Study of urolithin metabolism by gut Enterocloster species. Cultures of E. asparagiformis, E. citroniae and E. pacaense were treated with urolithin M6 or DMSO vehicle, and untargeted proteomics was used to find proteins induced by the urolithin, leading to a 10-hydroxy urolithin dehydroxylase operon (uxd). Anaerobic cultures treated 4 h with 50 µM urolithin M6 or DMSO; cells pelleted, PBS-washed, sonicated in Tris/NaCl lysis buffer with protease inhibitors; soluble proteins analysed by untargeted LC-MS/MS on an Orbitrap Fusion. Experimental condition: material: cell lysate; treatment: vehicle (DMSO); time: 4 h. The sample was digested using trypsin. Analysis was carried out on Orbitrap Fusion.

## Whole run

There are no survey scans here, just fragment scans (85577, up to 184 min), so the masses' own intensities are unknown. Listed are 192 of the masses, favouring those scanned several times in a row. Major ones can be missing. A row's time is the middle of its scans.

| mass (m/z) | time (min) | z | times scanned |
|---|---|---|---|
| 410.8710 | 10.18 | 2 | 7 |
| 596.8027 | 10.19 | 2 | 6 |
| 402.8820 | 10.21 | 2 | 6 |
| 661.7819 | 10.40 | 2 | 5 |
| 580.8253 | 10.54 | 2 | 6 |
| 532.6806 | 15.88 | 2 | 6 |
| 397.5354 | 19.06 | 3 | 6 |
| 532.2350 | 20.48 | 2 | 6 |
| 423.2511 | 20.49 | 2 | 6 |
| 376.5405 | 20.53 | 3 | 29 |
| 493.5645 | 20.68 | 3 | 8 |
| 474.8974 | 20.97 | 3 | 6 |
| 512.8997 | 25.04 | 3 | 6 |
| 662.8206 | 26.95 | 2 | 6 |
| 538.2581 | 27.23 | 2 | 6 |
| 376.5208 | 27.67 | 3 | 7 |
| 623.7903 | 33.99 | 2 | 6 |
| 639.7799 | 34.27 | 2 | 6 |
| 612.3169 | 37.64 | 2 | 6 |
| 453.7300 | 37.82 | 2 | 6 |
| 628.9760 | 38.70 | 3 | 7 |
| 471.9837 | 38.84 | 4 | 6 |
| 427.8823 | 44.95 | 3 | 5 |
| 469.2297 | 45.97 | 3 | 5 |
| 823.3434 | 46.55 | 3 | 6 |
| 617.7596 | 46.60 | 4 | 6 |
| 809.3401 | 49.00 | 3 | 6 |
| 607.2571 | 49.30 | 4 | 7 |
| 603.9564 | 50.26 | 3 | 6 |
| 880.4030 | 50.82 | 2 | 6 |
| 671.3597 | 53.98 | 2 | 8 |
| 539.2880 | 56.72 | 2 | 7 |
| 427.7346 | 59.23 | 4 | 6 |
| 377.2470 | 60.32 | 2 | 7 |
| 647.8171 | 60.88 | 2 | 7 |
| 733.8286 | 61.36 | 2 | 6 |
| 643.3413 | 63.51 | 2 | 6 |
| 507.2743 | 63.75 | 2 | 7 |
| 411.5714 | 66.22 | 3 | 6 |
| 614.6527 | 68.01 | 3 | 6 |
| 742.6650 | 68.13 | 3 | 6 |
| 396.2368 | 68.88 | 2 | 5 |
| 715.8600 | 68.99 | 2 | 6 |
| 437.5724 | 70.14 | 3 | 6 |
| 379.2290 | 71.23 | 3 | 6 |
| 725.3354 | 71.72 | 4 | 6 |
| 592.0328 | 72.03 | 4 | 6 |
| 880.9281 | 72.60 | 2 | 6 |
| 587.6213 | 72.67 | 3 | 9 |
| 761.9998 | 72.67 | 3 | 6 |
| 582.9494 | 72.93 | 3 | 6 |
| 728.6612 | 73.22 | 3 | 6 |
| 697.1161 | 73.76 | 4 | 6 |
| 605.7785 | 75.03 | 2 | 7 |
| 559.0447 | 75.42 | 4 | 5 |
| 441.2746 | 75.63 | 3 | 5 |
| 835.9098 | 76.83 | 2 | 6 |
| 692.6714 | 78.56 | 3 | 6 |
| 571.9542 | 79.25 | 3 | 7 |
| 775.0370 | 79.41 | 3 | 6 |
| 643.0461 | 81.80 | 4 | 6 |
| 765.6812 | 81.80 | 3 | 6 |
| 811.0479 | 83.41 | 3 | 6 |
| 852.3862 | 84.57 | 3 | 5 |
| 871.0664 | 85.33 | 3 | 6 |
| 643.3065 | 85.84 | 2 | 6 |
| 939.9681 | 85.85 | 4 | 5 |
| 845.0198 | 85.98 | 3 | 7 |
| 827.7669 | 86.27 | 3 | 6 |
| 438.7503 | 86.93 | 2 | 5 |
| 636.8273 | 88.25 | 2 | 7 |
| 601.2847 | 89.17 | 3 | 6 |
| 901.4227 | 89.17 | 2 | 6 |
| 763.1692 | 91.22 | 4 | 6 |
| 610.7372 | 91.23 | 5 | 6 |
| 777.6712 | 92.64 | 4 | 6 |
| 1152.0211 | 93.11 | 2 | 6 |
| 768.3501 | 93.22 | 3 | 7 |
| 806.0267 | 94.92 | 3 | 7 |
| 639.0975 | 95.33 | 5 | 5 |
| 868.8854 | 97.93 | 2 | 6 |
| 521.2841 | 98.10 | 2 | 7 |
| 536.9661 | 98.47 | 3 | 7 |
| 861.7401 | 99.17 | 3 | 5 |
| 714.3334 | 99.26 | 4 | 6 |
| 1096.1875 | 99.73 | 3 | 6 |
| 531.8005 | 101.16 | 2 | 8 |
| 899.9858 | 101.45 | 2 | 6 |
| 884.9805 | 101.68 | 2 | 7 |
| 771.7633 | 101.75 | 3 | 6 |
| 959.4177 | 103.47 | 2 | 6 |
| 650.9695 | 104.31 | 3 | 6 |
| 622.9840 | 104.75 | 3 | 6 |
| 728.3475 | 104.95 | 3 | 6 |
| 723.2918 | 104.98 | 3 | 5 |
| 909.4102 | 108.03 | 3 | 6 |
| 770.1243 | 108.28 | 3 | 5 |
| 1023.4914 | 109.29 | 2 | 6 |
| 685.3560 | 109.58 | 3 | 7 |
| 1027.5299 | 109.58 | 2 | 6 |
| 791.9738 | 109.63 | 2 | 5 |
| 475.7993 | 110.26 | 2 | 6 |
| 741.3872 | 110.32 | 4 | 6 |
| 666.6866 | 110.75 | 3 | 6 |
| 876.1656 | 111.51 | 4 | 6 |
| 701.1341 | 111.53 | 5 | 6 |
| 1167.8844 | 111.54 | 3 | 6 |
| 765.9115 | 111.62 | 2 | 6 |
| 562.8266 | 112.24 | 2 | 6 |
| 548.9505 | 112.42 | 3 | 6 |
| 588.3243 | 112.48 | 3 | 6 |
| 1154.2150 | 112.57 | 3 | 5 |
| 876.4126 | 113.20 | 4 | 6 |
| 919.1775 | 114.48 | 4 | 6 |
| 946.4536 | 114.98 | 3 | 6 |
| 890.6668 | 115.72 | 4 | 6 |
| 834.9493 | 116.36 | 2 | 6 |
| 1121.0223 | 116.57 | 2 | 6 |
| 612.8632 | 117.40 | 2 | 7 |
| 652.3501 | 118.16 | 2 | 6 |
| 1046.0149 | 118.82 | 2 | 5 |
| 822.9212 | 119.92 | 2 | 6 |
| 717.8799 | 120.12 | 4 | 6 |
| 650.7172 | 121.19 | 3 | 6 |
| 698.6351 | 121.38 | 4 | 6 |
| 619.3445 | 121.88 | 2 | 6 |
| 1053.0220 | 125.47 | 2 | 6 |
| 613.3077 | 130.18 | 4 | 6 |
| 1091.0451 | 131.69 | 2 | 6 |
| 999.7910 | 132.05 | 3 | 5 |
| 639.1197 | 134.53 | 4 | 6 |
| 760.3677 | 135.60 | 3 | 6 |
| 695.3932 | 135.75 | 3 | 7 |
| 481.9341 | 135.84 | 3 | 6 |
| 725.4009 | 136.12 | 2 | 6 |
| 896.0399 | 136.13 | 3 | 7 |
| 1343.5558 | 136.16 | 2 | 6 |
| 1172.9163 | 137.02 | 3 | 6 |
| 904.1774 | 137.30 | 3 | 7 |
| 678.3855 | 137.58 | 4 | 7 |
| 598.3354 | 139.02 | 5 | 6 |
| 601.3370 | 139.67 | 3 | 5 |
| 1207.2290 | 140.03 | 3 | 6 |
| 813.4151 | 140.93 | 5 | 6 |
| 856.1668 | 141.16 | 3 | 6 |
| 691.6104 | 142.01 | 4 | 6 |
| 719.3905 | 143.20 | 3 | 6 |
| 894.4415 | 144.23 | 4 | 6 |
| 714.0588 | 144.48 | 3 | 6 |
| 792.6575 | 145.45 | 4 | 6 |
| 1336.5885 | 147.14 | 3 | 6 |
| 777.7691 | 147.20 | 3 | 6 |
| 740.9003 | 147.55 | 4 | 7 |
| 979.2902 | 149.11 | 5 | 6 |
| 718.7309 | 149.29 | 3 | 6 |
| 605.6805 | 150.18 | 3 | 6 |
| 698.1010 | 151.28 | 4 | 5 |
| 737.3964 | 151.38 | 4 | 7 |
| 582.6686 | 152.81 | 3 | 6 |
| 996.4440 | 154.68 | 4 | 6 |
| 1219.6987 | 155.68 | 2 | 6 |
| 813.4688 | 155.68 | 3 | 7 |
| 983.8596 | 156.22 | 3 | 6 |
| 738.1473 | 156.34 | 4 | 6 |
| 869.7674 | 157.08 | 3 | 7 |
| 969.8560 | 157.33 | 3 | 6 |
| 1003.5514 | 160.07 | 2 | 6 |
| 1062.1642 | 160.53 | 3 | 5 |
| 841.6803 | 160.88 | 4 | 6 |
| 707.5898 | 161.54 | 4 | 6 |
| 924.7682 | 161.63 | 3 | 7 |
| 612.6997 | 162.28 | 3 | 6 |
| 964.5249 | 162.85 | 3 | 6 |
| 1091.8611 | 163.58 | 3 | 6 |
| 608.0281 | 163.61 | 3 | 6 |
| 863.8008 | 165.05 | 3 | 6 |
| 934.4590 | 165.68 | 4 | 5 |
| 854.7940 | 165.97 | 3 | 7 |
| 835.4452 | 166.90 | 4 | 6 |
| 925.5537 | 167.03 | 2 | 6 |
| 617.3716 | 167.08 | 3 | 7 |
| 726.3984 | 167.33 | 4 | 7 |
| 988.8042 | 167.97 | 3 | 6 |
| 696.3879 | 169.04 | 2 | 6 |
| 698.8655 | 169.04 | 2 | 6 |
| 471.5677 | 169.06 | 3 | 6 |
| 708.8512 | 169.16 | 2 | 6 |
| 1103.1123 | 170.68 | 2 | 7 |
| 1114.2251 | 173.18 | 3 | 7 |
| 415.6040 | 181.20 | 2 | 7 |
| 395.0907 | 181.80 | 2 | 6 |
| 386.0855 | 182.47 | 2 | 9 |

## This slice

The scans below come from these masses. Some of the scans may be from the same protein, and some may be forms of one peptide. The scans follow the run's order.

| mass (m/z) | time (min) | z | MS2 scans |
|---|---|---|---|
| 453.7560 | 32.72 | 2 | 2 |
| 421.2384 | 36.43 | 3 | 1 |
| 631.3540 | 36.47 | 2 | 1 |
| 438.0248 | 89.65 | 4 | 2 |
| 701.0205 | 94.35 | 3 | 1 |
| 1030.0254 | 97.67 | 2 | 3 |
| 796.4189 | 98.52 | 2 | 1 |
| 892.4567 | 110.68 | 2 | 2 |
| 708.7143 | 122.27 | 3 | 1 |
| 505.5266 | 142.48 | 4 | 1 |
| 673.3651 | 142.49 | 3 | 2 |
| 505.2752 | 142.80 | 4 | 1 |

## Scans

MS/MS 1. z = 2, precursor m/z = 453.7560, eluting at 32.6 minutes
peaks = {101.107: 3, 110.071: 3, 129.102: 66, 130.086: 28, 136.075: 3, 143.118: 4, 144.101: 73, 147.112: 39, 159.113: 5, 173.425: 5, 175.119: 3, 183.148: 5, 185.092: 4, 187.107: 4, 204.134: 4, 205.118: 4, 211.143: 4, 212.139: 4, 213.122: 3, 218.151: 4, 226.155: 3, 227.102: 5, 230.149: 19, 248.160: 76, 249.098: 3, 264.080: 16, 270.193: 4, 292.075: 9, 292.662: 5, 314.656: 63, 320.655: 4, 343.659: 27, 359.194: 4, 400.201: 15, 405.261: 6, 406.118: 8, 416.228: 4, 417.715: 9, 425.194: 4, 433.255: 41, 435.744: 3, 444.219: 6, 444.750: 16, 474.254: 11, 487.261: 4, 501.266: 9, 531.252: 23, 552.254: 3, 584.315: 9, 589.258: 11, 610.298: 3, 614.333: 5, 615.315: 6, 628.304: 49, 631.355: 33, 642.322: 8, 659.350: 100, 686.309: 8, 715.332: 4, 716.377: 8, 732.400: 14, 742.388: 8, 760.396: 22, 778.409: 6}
Peptide matches:
- RLYPETK | 0.95
Labelled peaks: 101.107 immonium K | 129.102 y1-H2O | 130.086 y1-NH3 | 136.075 immonium Y | 147.112 y1 | 227.102 internal PE | 230.149 y2-H2O | 248.160 y2 | 270.193 b2 | 359.194 y3-H2O | 405.261 a3 | 416.228 b3-NH3 | 433.255 b3 | 444.750 p-H2O²⁺ | 474.254 y4 | 631.355 a5 | 642.322 b5-NH3 | 659.350 b5 | 732.400 a6 | 742.388 b6-H2O | 760.396 b6

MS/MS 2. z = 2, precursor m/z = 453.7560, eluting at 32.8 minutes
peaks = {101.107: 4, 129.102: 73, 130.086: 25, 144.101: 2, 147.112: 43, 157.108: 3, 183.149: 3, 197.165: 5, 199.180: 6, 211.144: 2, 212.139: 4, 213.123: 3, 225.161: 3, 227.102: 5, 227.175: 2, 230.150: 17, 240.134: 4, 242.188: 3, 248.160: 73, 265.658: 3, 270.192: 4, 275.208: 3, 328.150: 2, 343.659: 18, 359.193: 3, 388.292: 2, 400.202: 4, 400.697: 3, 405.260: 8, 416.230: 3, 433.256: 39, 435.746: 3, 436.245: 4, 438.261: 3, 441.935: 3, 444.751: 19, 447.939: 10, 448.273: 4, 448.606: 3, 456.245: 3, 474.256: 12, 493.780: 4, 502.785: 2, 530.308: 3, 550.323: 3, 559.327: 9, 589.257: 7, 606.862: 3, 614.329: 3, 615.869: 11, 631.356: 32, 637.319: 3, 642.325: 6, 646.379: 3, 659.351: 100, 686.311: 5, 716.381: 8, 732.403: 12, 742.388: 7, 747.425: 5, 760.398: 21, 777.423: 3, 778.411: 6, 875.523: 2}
Same precursor as scan 1 and at about the same time. The peaks in common include scan 1's b2, b3, b5, b6, y1, y2 and y4.
Peptide matches:
- RLYPETK | 0.99
Labelled peaks: 101.107 immonium K | 129.102 y1-H2O | 130.086 y1-NH3 | 147.112 y1 | 227.102 internal PE | 230.150 y2-H2O | 248.160 y2 | 265.658 b4²⁺ | 270.192 b2 | 328.150 internal PET | 359.193 y3-H2O | 405.260 a3 | 416.230 b3-NH3 | 433.256 b3 | 444.751 p-H2O²⁺ | 456.245 y4-H2O | 474.256 y4 | 530.308 b4 | 631.356 a5 | 637.319 y5 | 642.325 b5-NH3 | 659.351 b5 | 732.403 a6 | 742.388 b6-H2O | 760.398 b6

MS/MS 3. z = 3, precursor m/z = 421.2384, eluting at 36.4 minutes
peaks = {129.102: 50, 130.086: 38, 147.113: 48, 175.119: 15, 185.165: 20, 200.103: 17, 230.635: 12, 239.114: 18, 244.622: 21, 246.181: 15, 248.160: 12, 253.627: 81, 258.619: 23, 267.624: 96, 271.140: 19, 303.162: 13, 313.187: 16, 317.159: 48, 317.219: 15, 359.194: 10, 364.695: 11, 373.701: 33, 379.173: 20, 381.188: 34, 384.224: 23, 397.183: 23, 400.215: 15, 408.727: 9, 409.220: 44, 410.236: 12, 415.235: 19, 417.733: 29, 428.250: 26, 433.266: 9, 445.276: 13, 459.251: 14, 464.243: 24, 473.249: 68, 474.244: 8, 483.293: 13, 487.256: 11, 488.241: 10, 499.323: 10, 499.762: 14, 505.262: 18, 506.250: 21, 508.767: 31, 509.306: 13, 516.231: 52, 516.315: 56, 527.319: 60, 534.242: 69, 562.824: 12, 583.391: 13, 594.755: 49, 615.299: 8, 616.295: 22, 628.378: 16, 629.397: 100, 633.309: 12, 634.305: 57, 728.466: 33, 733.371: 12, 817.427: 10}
Peptide matches:
- HTASHVLAQAVK | 0.99
Labelled peaks: 129.102 y1-H2O | 130.086 y1-NH3 | 147.113 y1 | 200.103 internal AQ | 239.114 b2 | 246.181 y2 | 258.619 b5-H2O²⁺ | 267.624 b5²⁺ | 271.140 internal AQA | 313.187 internal LAQ | 317.159 b6²⁺ | 317.219 y3 | 364.695 b7-H2O²⁺ | 373.701 b7²⁺ | 379.173 b4-H2O | 384.224 internal LAQA | 397.183 b4 | 400.215 b8-H2O²⁺ | 409.220 b8²⁺ | 415.235 p-H2O³⁺ | 428.250 y4-NH3 | 433.266 y8²⁺ | 445.276 y4 | 464.243 b9-H2O²⁺ | 473.249 b9²⁺ | 499.762 b10-H2O²⁺ | 506.250 a5 | 508.767 b10²⁺ | 516.231 b5-H2O | 516.315 y5 | 534.242 b5 | 562.824 y11²⁺ | 615.299 b6-H2O | 629.397 y6 | 633.309 b6 | 728.466 y7 | 817.427 b8
Apparently also in the isolation window: KAVEVVEEQTK (3+, m/z 420.57): 248.160 y2 | 505.262 y4 | 527.319 b5 | 634.305 y5 | 733.371 y6

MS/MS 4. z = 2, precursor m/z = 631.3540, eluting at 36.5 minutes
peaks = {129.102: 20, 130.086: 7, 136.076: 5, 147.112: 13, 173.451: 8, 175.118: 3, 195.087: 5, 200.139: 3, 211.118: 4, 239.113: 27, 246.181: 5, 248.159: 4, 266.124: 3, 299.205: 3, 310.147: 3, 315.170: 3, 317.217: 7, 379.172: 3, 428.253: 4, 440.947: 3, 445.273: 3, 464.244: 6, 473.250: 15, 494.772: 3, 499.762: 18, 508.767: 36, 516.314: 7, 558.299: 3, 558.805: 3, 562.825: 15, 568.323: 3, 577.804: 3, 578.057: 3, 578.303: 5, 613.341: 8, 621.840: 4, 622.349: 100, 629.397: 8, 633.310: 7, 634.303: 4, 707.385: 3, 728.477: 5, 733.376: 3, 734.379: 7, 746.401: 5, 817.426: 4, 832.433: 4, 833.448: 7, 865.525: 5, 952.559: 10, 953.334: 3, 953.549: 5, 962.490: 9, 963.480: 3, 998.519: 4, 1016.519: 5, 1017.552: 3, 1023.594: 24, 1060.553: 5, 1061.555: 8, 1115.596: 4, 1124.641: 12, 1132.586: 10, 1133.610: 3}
Same neutral mass as scan 3, in a different charge state and at about the same time. Recurring here: that scan's y1, y2, y3, y4, y5, y6, y7 and y11²⁺.
Peptide matches:
- HTASHVLAQAVK | 0.99
Labelled peaks: 129.102 y1-H2O | 130.086 y1-NH3 | 147.112 y1 | 211.118 a2 | 239.113 b2 | 246.181 y2 | 310.147 b3 | 317.217 y3 | 379.172 b4-H2O | 428.253 y4-NH3 | 445.273 y4 | 464.244 b9-H2O²⁺ | 473.250 b9²⁺ | 499.762 b10-H2O²⁺ | 508.767 b10²⁺ | 516.314 y5 | 558.299 b11²⁺ | 558.805 b11²⁺ iso1 | 562.825 y11²⁺ | 622.349 p-H2O²⁺ | 629.397 y6 | 633.310 b6 | 728.477 y7 | 746.401 b7 | 817.426 b8 | 865.525 y8 | 952.559 y9 | 998.519 b10-H2O | 1016.519 b10 | 1023.594 y10 | 1115.596 b11 | 1124.641 y11
Apparently also in the isolation window: KAVEVVEEQTK (2+, m/z 630.35): 200.139 b2 | 248.159 y2 | 299.205 b3 | 634.303 y5 | 733.376 y6 | 1060.553 y9

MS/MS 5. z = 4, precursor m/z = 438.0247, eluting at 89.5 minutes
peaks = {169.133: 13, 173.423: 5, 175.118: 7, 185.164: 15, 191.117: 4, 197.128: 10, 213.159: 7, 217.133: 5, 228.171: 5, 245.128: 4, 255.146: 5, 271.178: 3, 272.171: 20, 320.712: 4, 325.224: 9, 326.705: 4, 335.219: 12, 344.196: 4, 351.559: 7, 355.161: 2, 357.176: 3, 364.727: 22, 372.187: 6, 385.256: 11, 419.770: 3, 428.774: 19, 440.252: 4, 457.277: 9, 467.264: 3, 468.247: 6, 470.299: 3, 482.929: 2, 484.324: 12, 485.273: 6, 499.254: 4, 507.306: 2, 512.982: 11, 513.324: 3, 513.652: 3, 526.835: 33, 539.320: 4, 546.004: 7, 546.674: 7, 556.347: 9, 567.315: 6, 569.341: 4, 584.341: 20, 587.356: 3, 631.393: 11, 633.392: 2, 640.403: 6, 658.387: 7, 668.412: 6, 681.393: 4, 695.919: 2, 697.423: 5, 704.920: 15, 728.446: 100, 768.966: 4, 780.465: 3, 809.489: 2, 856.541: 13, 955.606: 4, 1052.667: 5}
Peptide matches:
- IVKENLPVKPFVLPR | 0.99
Labelled peaks: 169.133 internal PV-CO | 175.118 y1 | 185.164 a2 | 197.128 internal PV | 213.159 b2 | 217.133 internal PF-CO | 228.171 internal VK | 245.128 internal PF | 255.146 y2-NH3 | 272.171 y2 | 325.224 internal PVK | 344.196 internal PFV | 351.559 y9³⁺ | 357.176 internal ENL | 364.727 y6²⁺ | 372.187 internal KEN | 385.256 y3 | 428.774 y7²⁺ | 470.299 b4 | 484.324 y4 | 485.273 internal KENL | 512.982 y13³⁺ | 526.835 y9²⁺ | 546.004 y14³⁺ | 556.347 a5 | 567.315 b5-NH3 | 584.341 b5 | 631.393 y5 | 640.403 y11²⁺ | 668.412 internal PVKPFV | 695.919 y12-H2O²⁺ | 697.423 b6 | 704.920 y12²⁺ | 728.446 y6 | 768.966 y13²⁺ | 809.489 y14-H2O²⁺ | 856.541 y7 | 955.606 y8 | 1052.667 y9

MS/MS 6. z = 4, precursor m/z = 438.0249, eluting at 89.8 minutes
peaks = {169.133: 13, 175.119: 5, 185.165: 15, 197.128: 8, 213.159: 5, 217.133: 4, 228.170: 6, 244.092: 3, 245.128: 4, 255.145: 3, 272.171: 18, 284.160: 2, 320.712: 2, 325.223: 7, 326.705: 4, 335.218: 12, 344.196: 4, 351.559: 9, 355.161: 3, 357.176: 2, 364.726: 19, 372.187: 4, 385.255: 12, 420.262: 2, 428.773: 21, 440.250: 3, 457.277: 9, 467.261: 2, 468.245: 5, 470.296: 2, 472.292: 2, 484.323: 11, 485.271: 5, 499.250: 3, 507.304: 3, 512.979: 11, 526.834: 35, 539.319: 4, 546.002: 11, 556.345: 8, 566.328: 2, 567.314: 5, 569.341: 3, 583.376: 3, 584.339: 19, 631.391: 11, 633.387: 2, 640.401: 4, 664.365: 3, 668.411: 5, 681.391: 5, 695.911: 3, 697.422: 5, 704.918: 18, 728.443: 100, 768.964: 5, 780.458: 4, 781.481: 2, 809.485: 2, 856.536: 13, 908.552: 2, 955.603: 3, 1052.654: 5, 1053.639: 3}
The same precursor as scan 5 and at about the same time. Shared peaks include that scan's y9, y9²⁺, y9³⁺, y11²⁺, y12²⁺, y13²⁺, y13³⁺ and y14³⁺.
Peptide matches:
- IVKENLPVKPFVLPR | 0.99
Labelled peaks: 169.133 internal PV-CO | 175.119 y1 | 185.165 a2 | 197.128 internal PV | 213.159 b2 | 217.133 internal PF-CO | 228.170 internal VK | 244.092 internal EN | 245.128 internal PF | 255.145 y2-NH3 | 272.171 y2 | 284.160 b5-NH3²⁺ | 325.223 internal PVK | 344.196 internal PFV | 351.559 y9³⁺ | 357.176 internal ENL | 364.726 y6²⁺ | 372.187 internal KEN | 385.255 y3 | 420.262 y7-NH3²⁺ | 428.773 y7²⁺ | 457.277 internal PFVL | 470.296 b4 | 472.292 internal VKPF | 484.323 y4 | 485.271 internal KENL | 512.979 y13³⁺ | 526.834 y9²⁺ | 546.002 y14³⁺ | 556.345 a5 | 566.328 b5-H2O | 567.314 b5-NH3 | 569.341 internal PVKPF | 583.376 y10²⁺ | 584.339 b5 | 631.391 y5 | 633.387 b11²⁺ | 640.401 y11²⁺ | 668.411 internal PVKPFV | 695.911 y12-H2O²⁺ | 697.422 b6 | 704.918 y12²⁺ | 728.443 y6 | 768.964 y13²⁺ | 856.536 y7 | 955.603 y8 | 1052.654 y9

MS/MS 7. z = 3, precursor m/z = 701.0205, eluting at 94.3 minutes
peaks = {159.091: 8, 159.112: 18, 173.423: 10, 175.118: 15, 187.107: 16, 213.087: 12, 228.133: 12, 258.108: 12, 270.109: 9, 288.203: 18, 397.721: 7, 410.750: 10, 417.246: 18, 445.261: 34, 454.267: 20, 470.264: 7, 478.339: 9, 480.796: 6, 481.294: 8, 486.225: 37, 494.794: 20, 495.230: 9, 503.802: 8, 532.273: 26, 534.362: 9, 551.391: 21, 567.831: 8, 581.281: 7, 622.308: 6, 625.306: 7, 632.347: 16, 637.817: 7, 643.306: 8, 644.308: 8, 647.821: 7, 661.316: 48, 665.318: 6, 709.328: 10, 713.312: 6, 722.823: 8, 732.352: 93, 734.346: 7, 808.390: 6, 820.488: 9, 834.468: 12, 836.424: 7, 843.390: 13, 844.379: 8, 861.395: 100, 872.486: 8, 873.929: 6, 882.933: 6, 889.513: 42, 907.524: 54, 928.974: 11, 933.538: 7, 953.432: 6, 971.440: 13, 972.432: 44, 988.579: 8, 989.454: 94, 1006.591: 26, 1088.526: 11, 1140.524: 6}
Peptide matches:
- [+42.0106]-M[+15.9949]KIILPDGSVQEAEDELR | 0.98
Labelled peaks: 159.112 internal SV-CO | 175.118 y1 | 187.107 internal SV | 213.087 internal PD | 228.133 internal VQ | 258.108 internal QE | 270.109 internal PDG | 288.203 y2 | 417.246 y3 | 486.225 y8-H2O²⁺ | 495.230 y8²⁺ | 532.273 y4 | 643.306 y5-H2O | 661.316 y5 | 732.352 y6 | 843.390 y7-H2O | 861.395 y7 | 971.440 y8-H2O | 972.432 y8-NH3 | 989.454 y8 | 1088.526 y9

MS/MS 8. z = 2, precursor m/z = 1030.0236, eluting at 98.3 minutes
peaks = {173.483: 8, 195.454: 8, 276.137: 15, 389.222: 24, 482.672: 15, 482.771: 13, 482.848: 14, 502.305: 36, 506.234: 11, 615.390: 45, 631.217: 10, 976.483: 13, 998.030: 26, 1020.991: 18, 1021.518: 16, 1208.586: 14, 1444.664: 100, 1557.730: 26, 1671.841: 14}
Peptide matches:
- M[+15.9949]KIILPDGSVQEAEDELR | 0.60
Labelled peaks: 276.137 b2 | 389.222 b3 | 502.305 b4 | 615.390 b5 | 1444.664 y13 | 1557.730 y14

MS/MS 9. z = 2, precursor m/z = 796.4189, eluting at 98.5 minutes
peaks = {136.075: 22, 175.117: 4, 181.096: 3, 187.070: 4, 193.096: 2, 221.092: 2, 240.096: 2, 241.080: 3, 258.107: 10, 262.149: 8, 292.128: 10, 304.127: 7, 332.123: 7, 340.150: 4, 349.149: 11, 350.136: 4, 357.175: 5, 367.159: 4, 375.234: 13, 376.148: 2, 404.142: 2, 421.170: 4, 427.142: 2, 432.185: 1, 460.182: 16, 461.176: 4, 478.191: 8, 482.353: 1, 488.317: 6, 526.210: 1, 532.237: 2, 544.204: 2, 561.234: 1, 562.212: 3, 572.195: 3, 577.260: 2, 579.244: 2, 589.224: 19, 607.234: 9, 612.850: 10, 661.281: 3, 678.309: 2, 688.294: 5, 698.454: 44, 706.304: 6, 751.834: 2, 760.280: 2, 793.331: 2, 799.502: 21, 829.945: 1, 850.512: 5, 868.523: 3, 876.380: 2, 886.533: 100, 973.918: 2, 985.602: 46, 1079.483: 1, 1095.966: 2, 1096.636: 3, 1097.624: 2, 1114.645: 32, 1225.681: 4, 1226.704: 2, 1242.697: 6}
Peptide matches:
- EGYQEVSTPIILSR | 0.99
Labelled peaks: 136.075 immonium Y | 175.117 y1 | 187.070 b2 | 193.096 internal GY-CO | 221.092 internal GY | 240.096 internal QE-H2O | 258.107 internal QE | 262.149 y2 | 292.128 internal YQ | 332.123 b3-H2O | 349.149 internal GYQ | 350.136 b3 | 357.175 internal QEV | 375.234 y3 | 421.170 internal YQE | 460.182 b4-H2O | 478.191 b4 | 488.317 y4 | 579.244 a5 | 589.224 b5-H2O | 607.234 b5 | 612.850 y11-H2O²⁺ | 678.309 a6 | 688.294 b6-H2O | 698.454 y6 | 706.304 b6 | 793.331 b7 | 799.502 y7 | 868.523 y8-H2O | 876.380 b8-H2O | 886.533 y8 | 985.602 y9 | 1096.636 y10-H2O | 1097.624 y10-NH3 | 1114.645 y10 | 1225.681 y11-NH3 | 1242.697 y11

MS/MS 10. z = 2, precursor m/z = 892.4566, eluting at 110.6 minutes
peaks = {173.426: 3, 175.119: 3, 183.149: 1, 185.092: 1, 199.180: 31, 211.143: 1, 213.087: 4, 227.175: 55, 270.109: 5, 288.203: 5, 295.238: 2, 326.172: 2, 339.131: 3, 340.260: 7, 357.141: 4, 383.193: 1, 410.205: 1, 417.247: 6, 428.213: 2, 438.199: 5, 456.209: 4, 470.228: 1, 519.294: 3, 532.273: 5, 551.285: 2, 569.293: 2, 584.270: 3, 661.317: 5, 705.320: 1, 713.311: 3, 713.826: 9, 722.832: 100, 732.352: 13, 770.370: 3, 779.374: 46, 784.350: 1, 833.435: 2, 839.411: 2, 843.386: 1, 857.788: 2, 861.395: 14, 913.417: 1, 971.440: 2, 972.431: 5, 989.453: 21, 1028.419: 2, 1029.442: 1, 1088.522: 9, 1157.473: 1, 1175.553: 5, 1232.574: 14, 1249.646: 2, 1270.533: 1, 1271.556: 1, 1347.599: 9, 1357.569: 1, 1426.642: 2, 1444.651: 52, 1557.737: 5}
Relative to scan 7, the neutral mass is about 317.14 Da lighter. Recurring here: that scan's y2, y3, y4, y5, y6, y7, y8 and y9.
Peptide matches:
- IILPDGSVQEAEDELR | 0.99
Labelled peaks: 175.119 y1 | 183.149 internal LP-CO | 185.092 internal PD-CO | 199.180 a2 | 211.143 internal LP | 213.087 internal PD | 227.175 b2 | 270.109 internal PDG | 288.203 y2 | 326.172 internal LPD | 340.260 b3 | 357.141 internal PDGS | 383.193 internal LPDG | 417.247 y3 | 428.213 internal VQEA | 456.209 internal PDGSV | 532.273 y4 | 584.270 internal PDGSVQ | 661.317 y5 | 713.826 y13-H2O²⁺ | 722.832 y13²⁺ | 732.352 y6 | 770.370 y14-H2O²⁺ | 779.374 y14²⁺ | 843.386 y7-H2O | 861.395 y7 | 971.440 y8-H2O | 972.431 y8-NH3 | 989.453 y8 | 1088.522 y9 | 1175.553 y10 | 1232.574 y11 | 1347.599 y12 | 1426.642 y13-H2O | 1444.651 y13 | 1557.737 y14

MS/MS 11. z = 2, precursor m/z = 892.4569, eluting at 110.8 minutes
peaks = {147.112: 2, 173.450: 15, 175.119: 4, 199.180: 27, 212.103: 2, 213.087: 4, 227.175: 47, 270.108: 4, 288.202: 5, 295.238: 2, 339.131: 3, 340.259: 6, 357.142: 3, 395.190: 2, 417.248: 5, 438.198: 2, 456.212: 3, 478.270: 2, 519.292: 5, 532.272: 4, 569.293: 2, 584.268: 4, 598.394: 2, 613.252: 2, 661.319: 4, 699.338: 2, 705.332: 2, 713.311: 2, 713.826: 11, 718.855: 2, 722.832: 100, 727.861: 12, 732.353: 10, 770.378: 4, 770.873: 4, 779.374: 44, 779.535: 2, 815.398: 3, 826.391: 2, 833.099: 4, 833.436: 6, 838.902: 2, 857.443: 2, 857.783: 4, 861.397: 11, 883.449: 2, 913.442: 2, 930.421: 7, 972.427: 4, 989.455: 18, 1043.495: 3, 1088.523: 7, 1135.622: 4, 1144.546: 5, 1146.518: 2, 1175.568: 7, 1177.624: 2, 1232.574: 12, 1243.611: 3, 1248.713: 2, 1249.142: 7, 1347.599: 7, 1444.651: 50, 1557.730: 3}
Same precursor as scan 10 and at about the same time. The peaks in common include scan 10's y8, y9, y11, y12, y13, y13²⁺, y14 and y14²⁺.
Peptide matches:
- IILPDGSVQEAEDELR | 0.99
Labelled peaks: 175.119 y1 | 199.180 a2 | 213.087 internal PD | 227.175 b2 | 270.108 internal PDG | 288.202 y2 | 340.259 b3 | 357.142 internal PDGS | 417.248 y3 | 456.212 internal PDGSV | 532.272 y4 | 584.268 internal PDGSVQ | 661.319 y5 | 713.826 y13-H2O²⁺ | 722.832 y13²⁺ | 732.353 y6 | 779.374 y14²⁺ | 861.397 y7 | 883.449 p-H2O²⁺ | 972.427 y8-NH3 | 989.455 y8 | 1088.523 y9 | 1232.574 y11 | 1347.599 y12 | 1444.651 y13 | 1557.730 y14

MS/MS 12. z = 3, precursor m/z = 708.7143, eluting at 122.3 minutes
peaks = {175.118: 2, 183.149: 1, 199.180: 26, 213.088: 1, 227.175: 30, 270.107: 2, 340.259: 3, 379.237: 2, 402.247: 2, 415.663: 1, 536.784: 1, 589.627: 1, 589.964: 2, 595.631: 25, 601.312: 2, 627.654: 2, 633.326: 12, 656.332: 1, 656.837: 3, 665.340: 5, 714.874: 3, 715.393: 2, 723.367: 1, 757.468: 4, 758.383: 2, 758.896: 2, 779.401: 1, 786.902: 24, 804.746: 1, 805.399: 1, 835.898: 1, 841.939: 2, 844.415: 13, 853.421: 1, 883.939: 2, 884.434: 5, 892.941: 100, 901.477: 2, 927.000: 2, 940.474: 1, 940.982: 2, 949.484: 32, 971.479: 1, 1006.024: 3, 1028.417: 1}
Compared with scan 11, this peptide measures about 340.22 Da heavier. The peaks in common include scan 11's b2, b3 and y1. Shifted by that mass, divided by the ion's charge: that scan's y3 to 757.468 (y6 here), y13²⁺ to 892.941 (y16²⁺ here), y14²⁺ to 949.484 (y17²⁺ here).
Peptide matches:
- IILPDGSVQEAEDELRAIR | 0.99
Labelled peaks: 175.118 y1 | 199.180 a2 | 213.088 internal PD | 227.175 b2 | 270.107 internal PDG | 340.259 b3 | 379.237 y6²⁺ | 536.784 y9²⁺ | 595.631 y16³⁺ | 601.312 y10²⁺ | 633.326 y17³⁺ | 656.332 y11-H2O²⁺ | 665.340 y11²⁺ | 714.874 y12²⁺ | 757.468 y6 | 758.383 y13²⁺ | 786.902 y14²⁺ | 835.898 y15-NH3²⁺ | 844.415 y15²⁺ | 883.939 y16-H2O²⁺ | 884.434 y16-NH3²⁺ | 892.941 y16²⁺ | 940.474 y17-H2O²⁺ | 940.982 y17-H2O²⁺ iso1 | 949.484 y17²⁺ | 1006.024 y18²⁺

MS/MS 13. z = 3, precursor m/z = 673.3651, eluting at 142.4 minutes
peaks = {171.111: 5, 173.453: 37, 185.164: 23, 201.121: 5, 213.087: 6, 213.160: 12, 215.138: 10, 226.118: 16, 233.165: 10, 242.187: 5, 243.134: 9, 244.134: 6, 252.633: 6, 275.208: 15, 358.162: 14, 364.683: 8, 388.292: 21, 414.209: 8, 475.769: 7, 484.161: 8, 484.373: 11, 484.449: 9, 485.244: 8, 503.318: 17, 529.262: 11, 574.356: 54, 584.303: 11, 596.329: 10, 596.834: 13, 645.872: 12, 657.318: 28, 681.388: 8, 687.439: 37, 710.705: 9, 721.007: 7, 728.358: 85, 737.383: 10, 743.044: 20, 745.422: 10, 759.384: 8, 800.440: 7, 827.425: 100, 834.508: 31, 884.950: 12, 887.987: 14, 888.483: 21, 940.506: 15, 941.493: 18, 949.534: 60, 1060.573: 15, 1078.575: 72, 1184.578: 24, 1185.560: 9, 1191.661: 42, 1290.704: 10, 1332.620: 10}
Peptide matches:
- DKGDLGAAVLEDFIADIKK | 0.99
Labelled peaks: 171.111 internal LG | 185.164 internal VL-CO | 213.160 internal VL | 215.138 internal LE-CO | 226.118 b2-H2O | 242.187 internal IK | 243.134 internal LE | 275.208 y2 | 358.162 internal LED | 364.683 b8²⁺ | 388.292 y3 | 503.318 y4 | 529.262 b5 | 574.356 y5 | 596.329 y10²⁺ | 596.834 y10²⁺ iso1 | 645.872 y11²⁺ | 657.318 b7 | 681.388 y12²⁺ | 687.439 y6 | 728.358 b8 | 745.422 y14²⁺ | 827.425 b9 | 834.508 y7 | 887.987 y17²⁺ | 888.483 y17²⁺ iso1 | 940.506 b10 | 949.534 y8 | 1060.573 y9-H2O | 1078.575 y9 | 1184.578 b12 | 1191.661 y10

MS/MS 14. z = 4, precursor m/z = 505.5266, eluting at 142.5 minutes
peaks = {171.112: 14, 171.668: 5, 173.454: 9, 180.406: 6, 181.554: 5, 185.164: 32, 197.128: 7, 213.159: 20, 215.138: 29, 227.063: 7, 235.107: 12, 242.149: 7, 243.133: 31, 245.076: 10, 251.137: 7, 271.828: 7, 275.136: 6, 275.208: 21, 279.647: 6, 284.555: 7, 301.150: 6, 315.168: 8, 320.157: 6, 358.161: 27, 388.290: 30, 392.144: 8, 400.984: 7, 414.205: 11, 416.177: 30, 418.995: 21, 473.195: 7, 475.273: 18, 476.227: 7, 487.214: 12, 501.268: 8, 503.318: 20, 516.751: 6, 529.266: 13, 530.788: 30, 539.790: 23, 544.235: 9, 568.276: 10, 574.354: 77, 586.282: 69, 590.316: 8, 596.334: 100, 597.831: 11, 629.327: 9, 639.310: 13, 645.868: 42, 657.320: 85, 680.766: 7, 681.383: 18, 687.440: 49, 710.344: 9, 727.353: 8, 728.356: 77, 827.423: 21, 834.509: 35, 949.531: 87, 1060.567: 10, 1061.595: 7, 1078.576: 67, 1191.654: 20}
Peptide matches:
- DKGDLGAAVLEDFIADIKK via the M+1 peak | 0.99
Labelled peaks: 171.112 internal LG | 185.164 internal VL-CO | 213.159 internal VL | 215.138 internal LE-CO | 242.149 internal LGA | 243.133 internal LE | 245.076 internal ED | 275.208 y2 | 301.150 b3 | 320.157 b7-H2O²⁺ | 358.161 internal LED | 388.290 y3 | 392.144 internal EDF | 416.177 b4 | 475.273 y8²⁺ | 501.268 a5 | 503.318 y4 | 529.266 b5 | 530.788 y9-H2O²⁺ | 539.790 y9²⁺ | 568.276 b6-H2O | 574.354 y5 | 586.282 b6 | 596.334 y10²⁺ | 629.327 a7 | 639.310 b7-H2O | 645.868 y11²⁺ | 657.320 b7 | 681.383 y12²⁺ | 687.440 y6 | 710.344 b8-H2O | 728.356 b8 | 827.423 b9 | 834.509 y7 | 949.531 y8 | 1060.567 y9-H2O | 1078.576 y9 | 1191.654 y10

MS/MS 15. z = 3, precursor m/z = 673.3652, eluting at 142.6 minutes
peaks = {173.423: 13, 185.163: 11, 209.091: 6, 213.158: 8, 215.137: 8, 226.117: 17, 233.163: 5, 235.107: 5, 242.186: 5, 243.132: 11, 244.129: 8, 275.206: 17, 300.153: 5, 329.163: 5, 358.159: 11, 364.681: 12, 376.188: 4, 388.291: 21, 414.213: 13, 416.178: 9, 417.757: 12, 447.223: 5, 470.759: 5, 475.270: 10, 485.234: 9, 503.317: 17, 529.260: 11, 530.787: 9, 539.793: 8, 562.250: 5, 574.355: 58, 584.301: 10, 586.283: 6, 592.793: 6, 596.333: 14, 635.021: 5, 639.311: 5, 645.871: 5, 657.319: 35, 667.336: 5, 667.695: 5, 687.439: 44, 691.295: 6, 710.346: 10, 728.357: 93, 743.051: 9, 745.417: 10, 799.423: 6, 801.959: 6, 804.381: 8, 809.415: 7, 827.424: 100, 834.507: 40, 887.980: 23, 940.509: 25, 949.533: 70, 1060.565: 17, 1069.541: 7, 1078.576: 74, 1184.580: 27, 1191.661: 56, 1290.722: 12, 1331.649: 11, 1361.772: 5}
The same precursor as scan 13 and at about the same time. Shared peaks include scan 13's y7, y8, y9, y10, y10²⁺, y11²⁺, y14²⁺ and y17²⁺.
Peptide matches:
- DKGDLGAAVLEDFIADIKK | 0.99
Labelled peaks: 185.163 internal VL-CO | 213.158 internal VL | 215.137 internal LE-CO | 226.117 b2-H2O | 242.186 internal IK | 243.132 internal LE | 244.129 b2 | 275.206 y2 | 300.153 internal IAD | 329.163 b7²⁺ | 358.159 internal LED | 364.681 b8²⁺ | 376.188 internal DFI | 388.291 y3 | 414.213 b9²⁺ | 416.178 b4 | 417.757 y7²⁺ | 447.223 internal DFIA | 470.759 b10²⁺ | 475.270 y8²⁺ | 503.317 y4 | 529.260 b5 | 530.787 y9-H2O²⁺ | 539.793 y9²⁺ | 574.355 y5 | 586.283 b6 | 592.793 b12²⁺ | 596.333 y10²⁺ | 635.021 y18³⁺ | 639.311 b7-H2O | 645.871 y11²⁺ | 657.319 b7 | 667.695 p-NH3³⁺ | 687.439 y6 | 710.346 b8-H2O | 728.357 b8 | 745.417 y14²⁺ | 801.959 y15²⁺ | 809.415 b9-H2O | 827.424 b9 | 834.507 y7 | 887.980 y17²⁺ | 940.509 b10 | 949.533 y8 | 1060.565 y9-H2O | 1069.541 b11 | 1078.576 y9 | 1184.580 b12 | 1191.661 y10 | 1290.722 y11 | 1331.649 b13 | 1361.772 y12

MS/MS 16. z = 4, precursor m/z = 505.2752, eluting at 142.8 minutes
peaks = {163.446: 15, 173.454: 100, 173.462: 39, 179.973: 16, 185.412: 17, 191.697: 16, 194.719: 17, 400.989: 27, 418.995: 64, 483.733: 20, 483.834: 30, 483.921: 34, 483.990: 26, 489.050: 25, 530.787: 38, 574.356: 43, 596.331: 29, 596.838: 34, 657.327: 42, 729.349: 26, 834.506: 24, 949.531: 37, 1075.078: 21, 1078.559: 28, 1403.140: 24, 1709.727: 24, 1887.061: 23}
Same neutral mass as scan 13, at another charge and at about the same time. Shared peaks include scan 13's b7, y5, y7, y8, y9 and y10²⁺.
Peptide matches:
- DKGDLGAAVLEDFIADIKK | 0.90
Labelled peaks: 530.787 y9-H2O²⁺ | 574.356 y5 | 596.331 y10²⁺ | 596.838 y10²⁺ iso1 | 657.327 b7 | 834.506 y7 | 949.531 y8 | 1078.559 y9

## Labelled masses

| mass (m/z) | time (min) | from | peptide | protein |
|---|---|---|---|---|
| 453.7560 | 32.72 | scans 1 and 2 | RLYPETK | thrS |
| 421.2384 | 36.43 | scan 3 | HTASHVLAQAVK | thrS |
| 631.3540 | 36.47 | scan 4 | HTASHVLAQAVK | thrS |
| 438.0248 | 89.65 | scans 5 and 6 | IVKENLPVKPFVLPR | thrS |
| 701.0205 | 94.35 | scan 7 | [+42.0106]-M[+15.9949]KIILPDGSVQEAEDELR | thrS |
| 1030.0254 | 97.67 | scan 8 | M[+15.9949]KIILPDGSVQEAEDELR (uncertain) | thrS, if the peptide is right |
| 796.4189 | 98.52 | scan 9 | EGYQEVSTPIILSR | a variant or close relative of thrS |
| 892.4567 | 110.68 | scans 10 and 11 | IILPDGSVQEAEDELR | thrS |
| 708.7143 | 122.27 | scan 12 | IILPDGSVQEAEDELRAIR | thrS |
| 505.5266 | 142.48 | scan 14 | DKGDLGAAVLEDFIADIKK via the M+1 peak | a variant or close relative of thrS |
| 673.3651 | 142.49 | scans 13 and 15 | DKGDLGAAVLEDFIADIKK | a variant or close relative of thrS |
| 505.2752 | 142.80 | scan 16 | DKGDLGAAVLEDFIADIKK | a variant or close relative of thrS |

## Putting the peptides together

- Scans 1, 2, 3, 4, 5, 6, 7, 9, 10, 11, 12, 13, 14, 15 and 16: 8 peptides of Threonine--tRNA ligase (thrS, A0AA41FJ09, Enterocloster citroniae) or of its close relatives. Scan 8 may belong here too.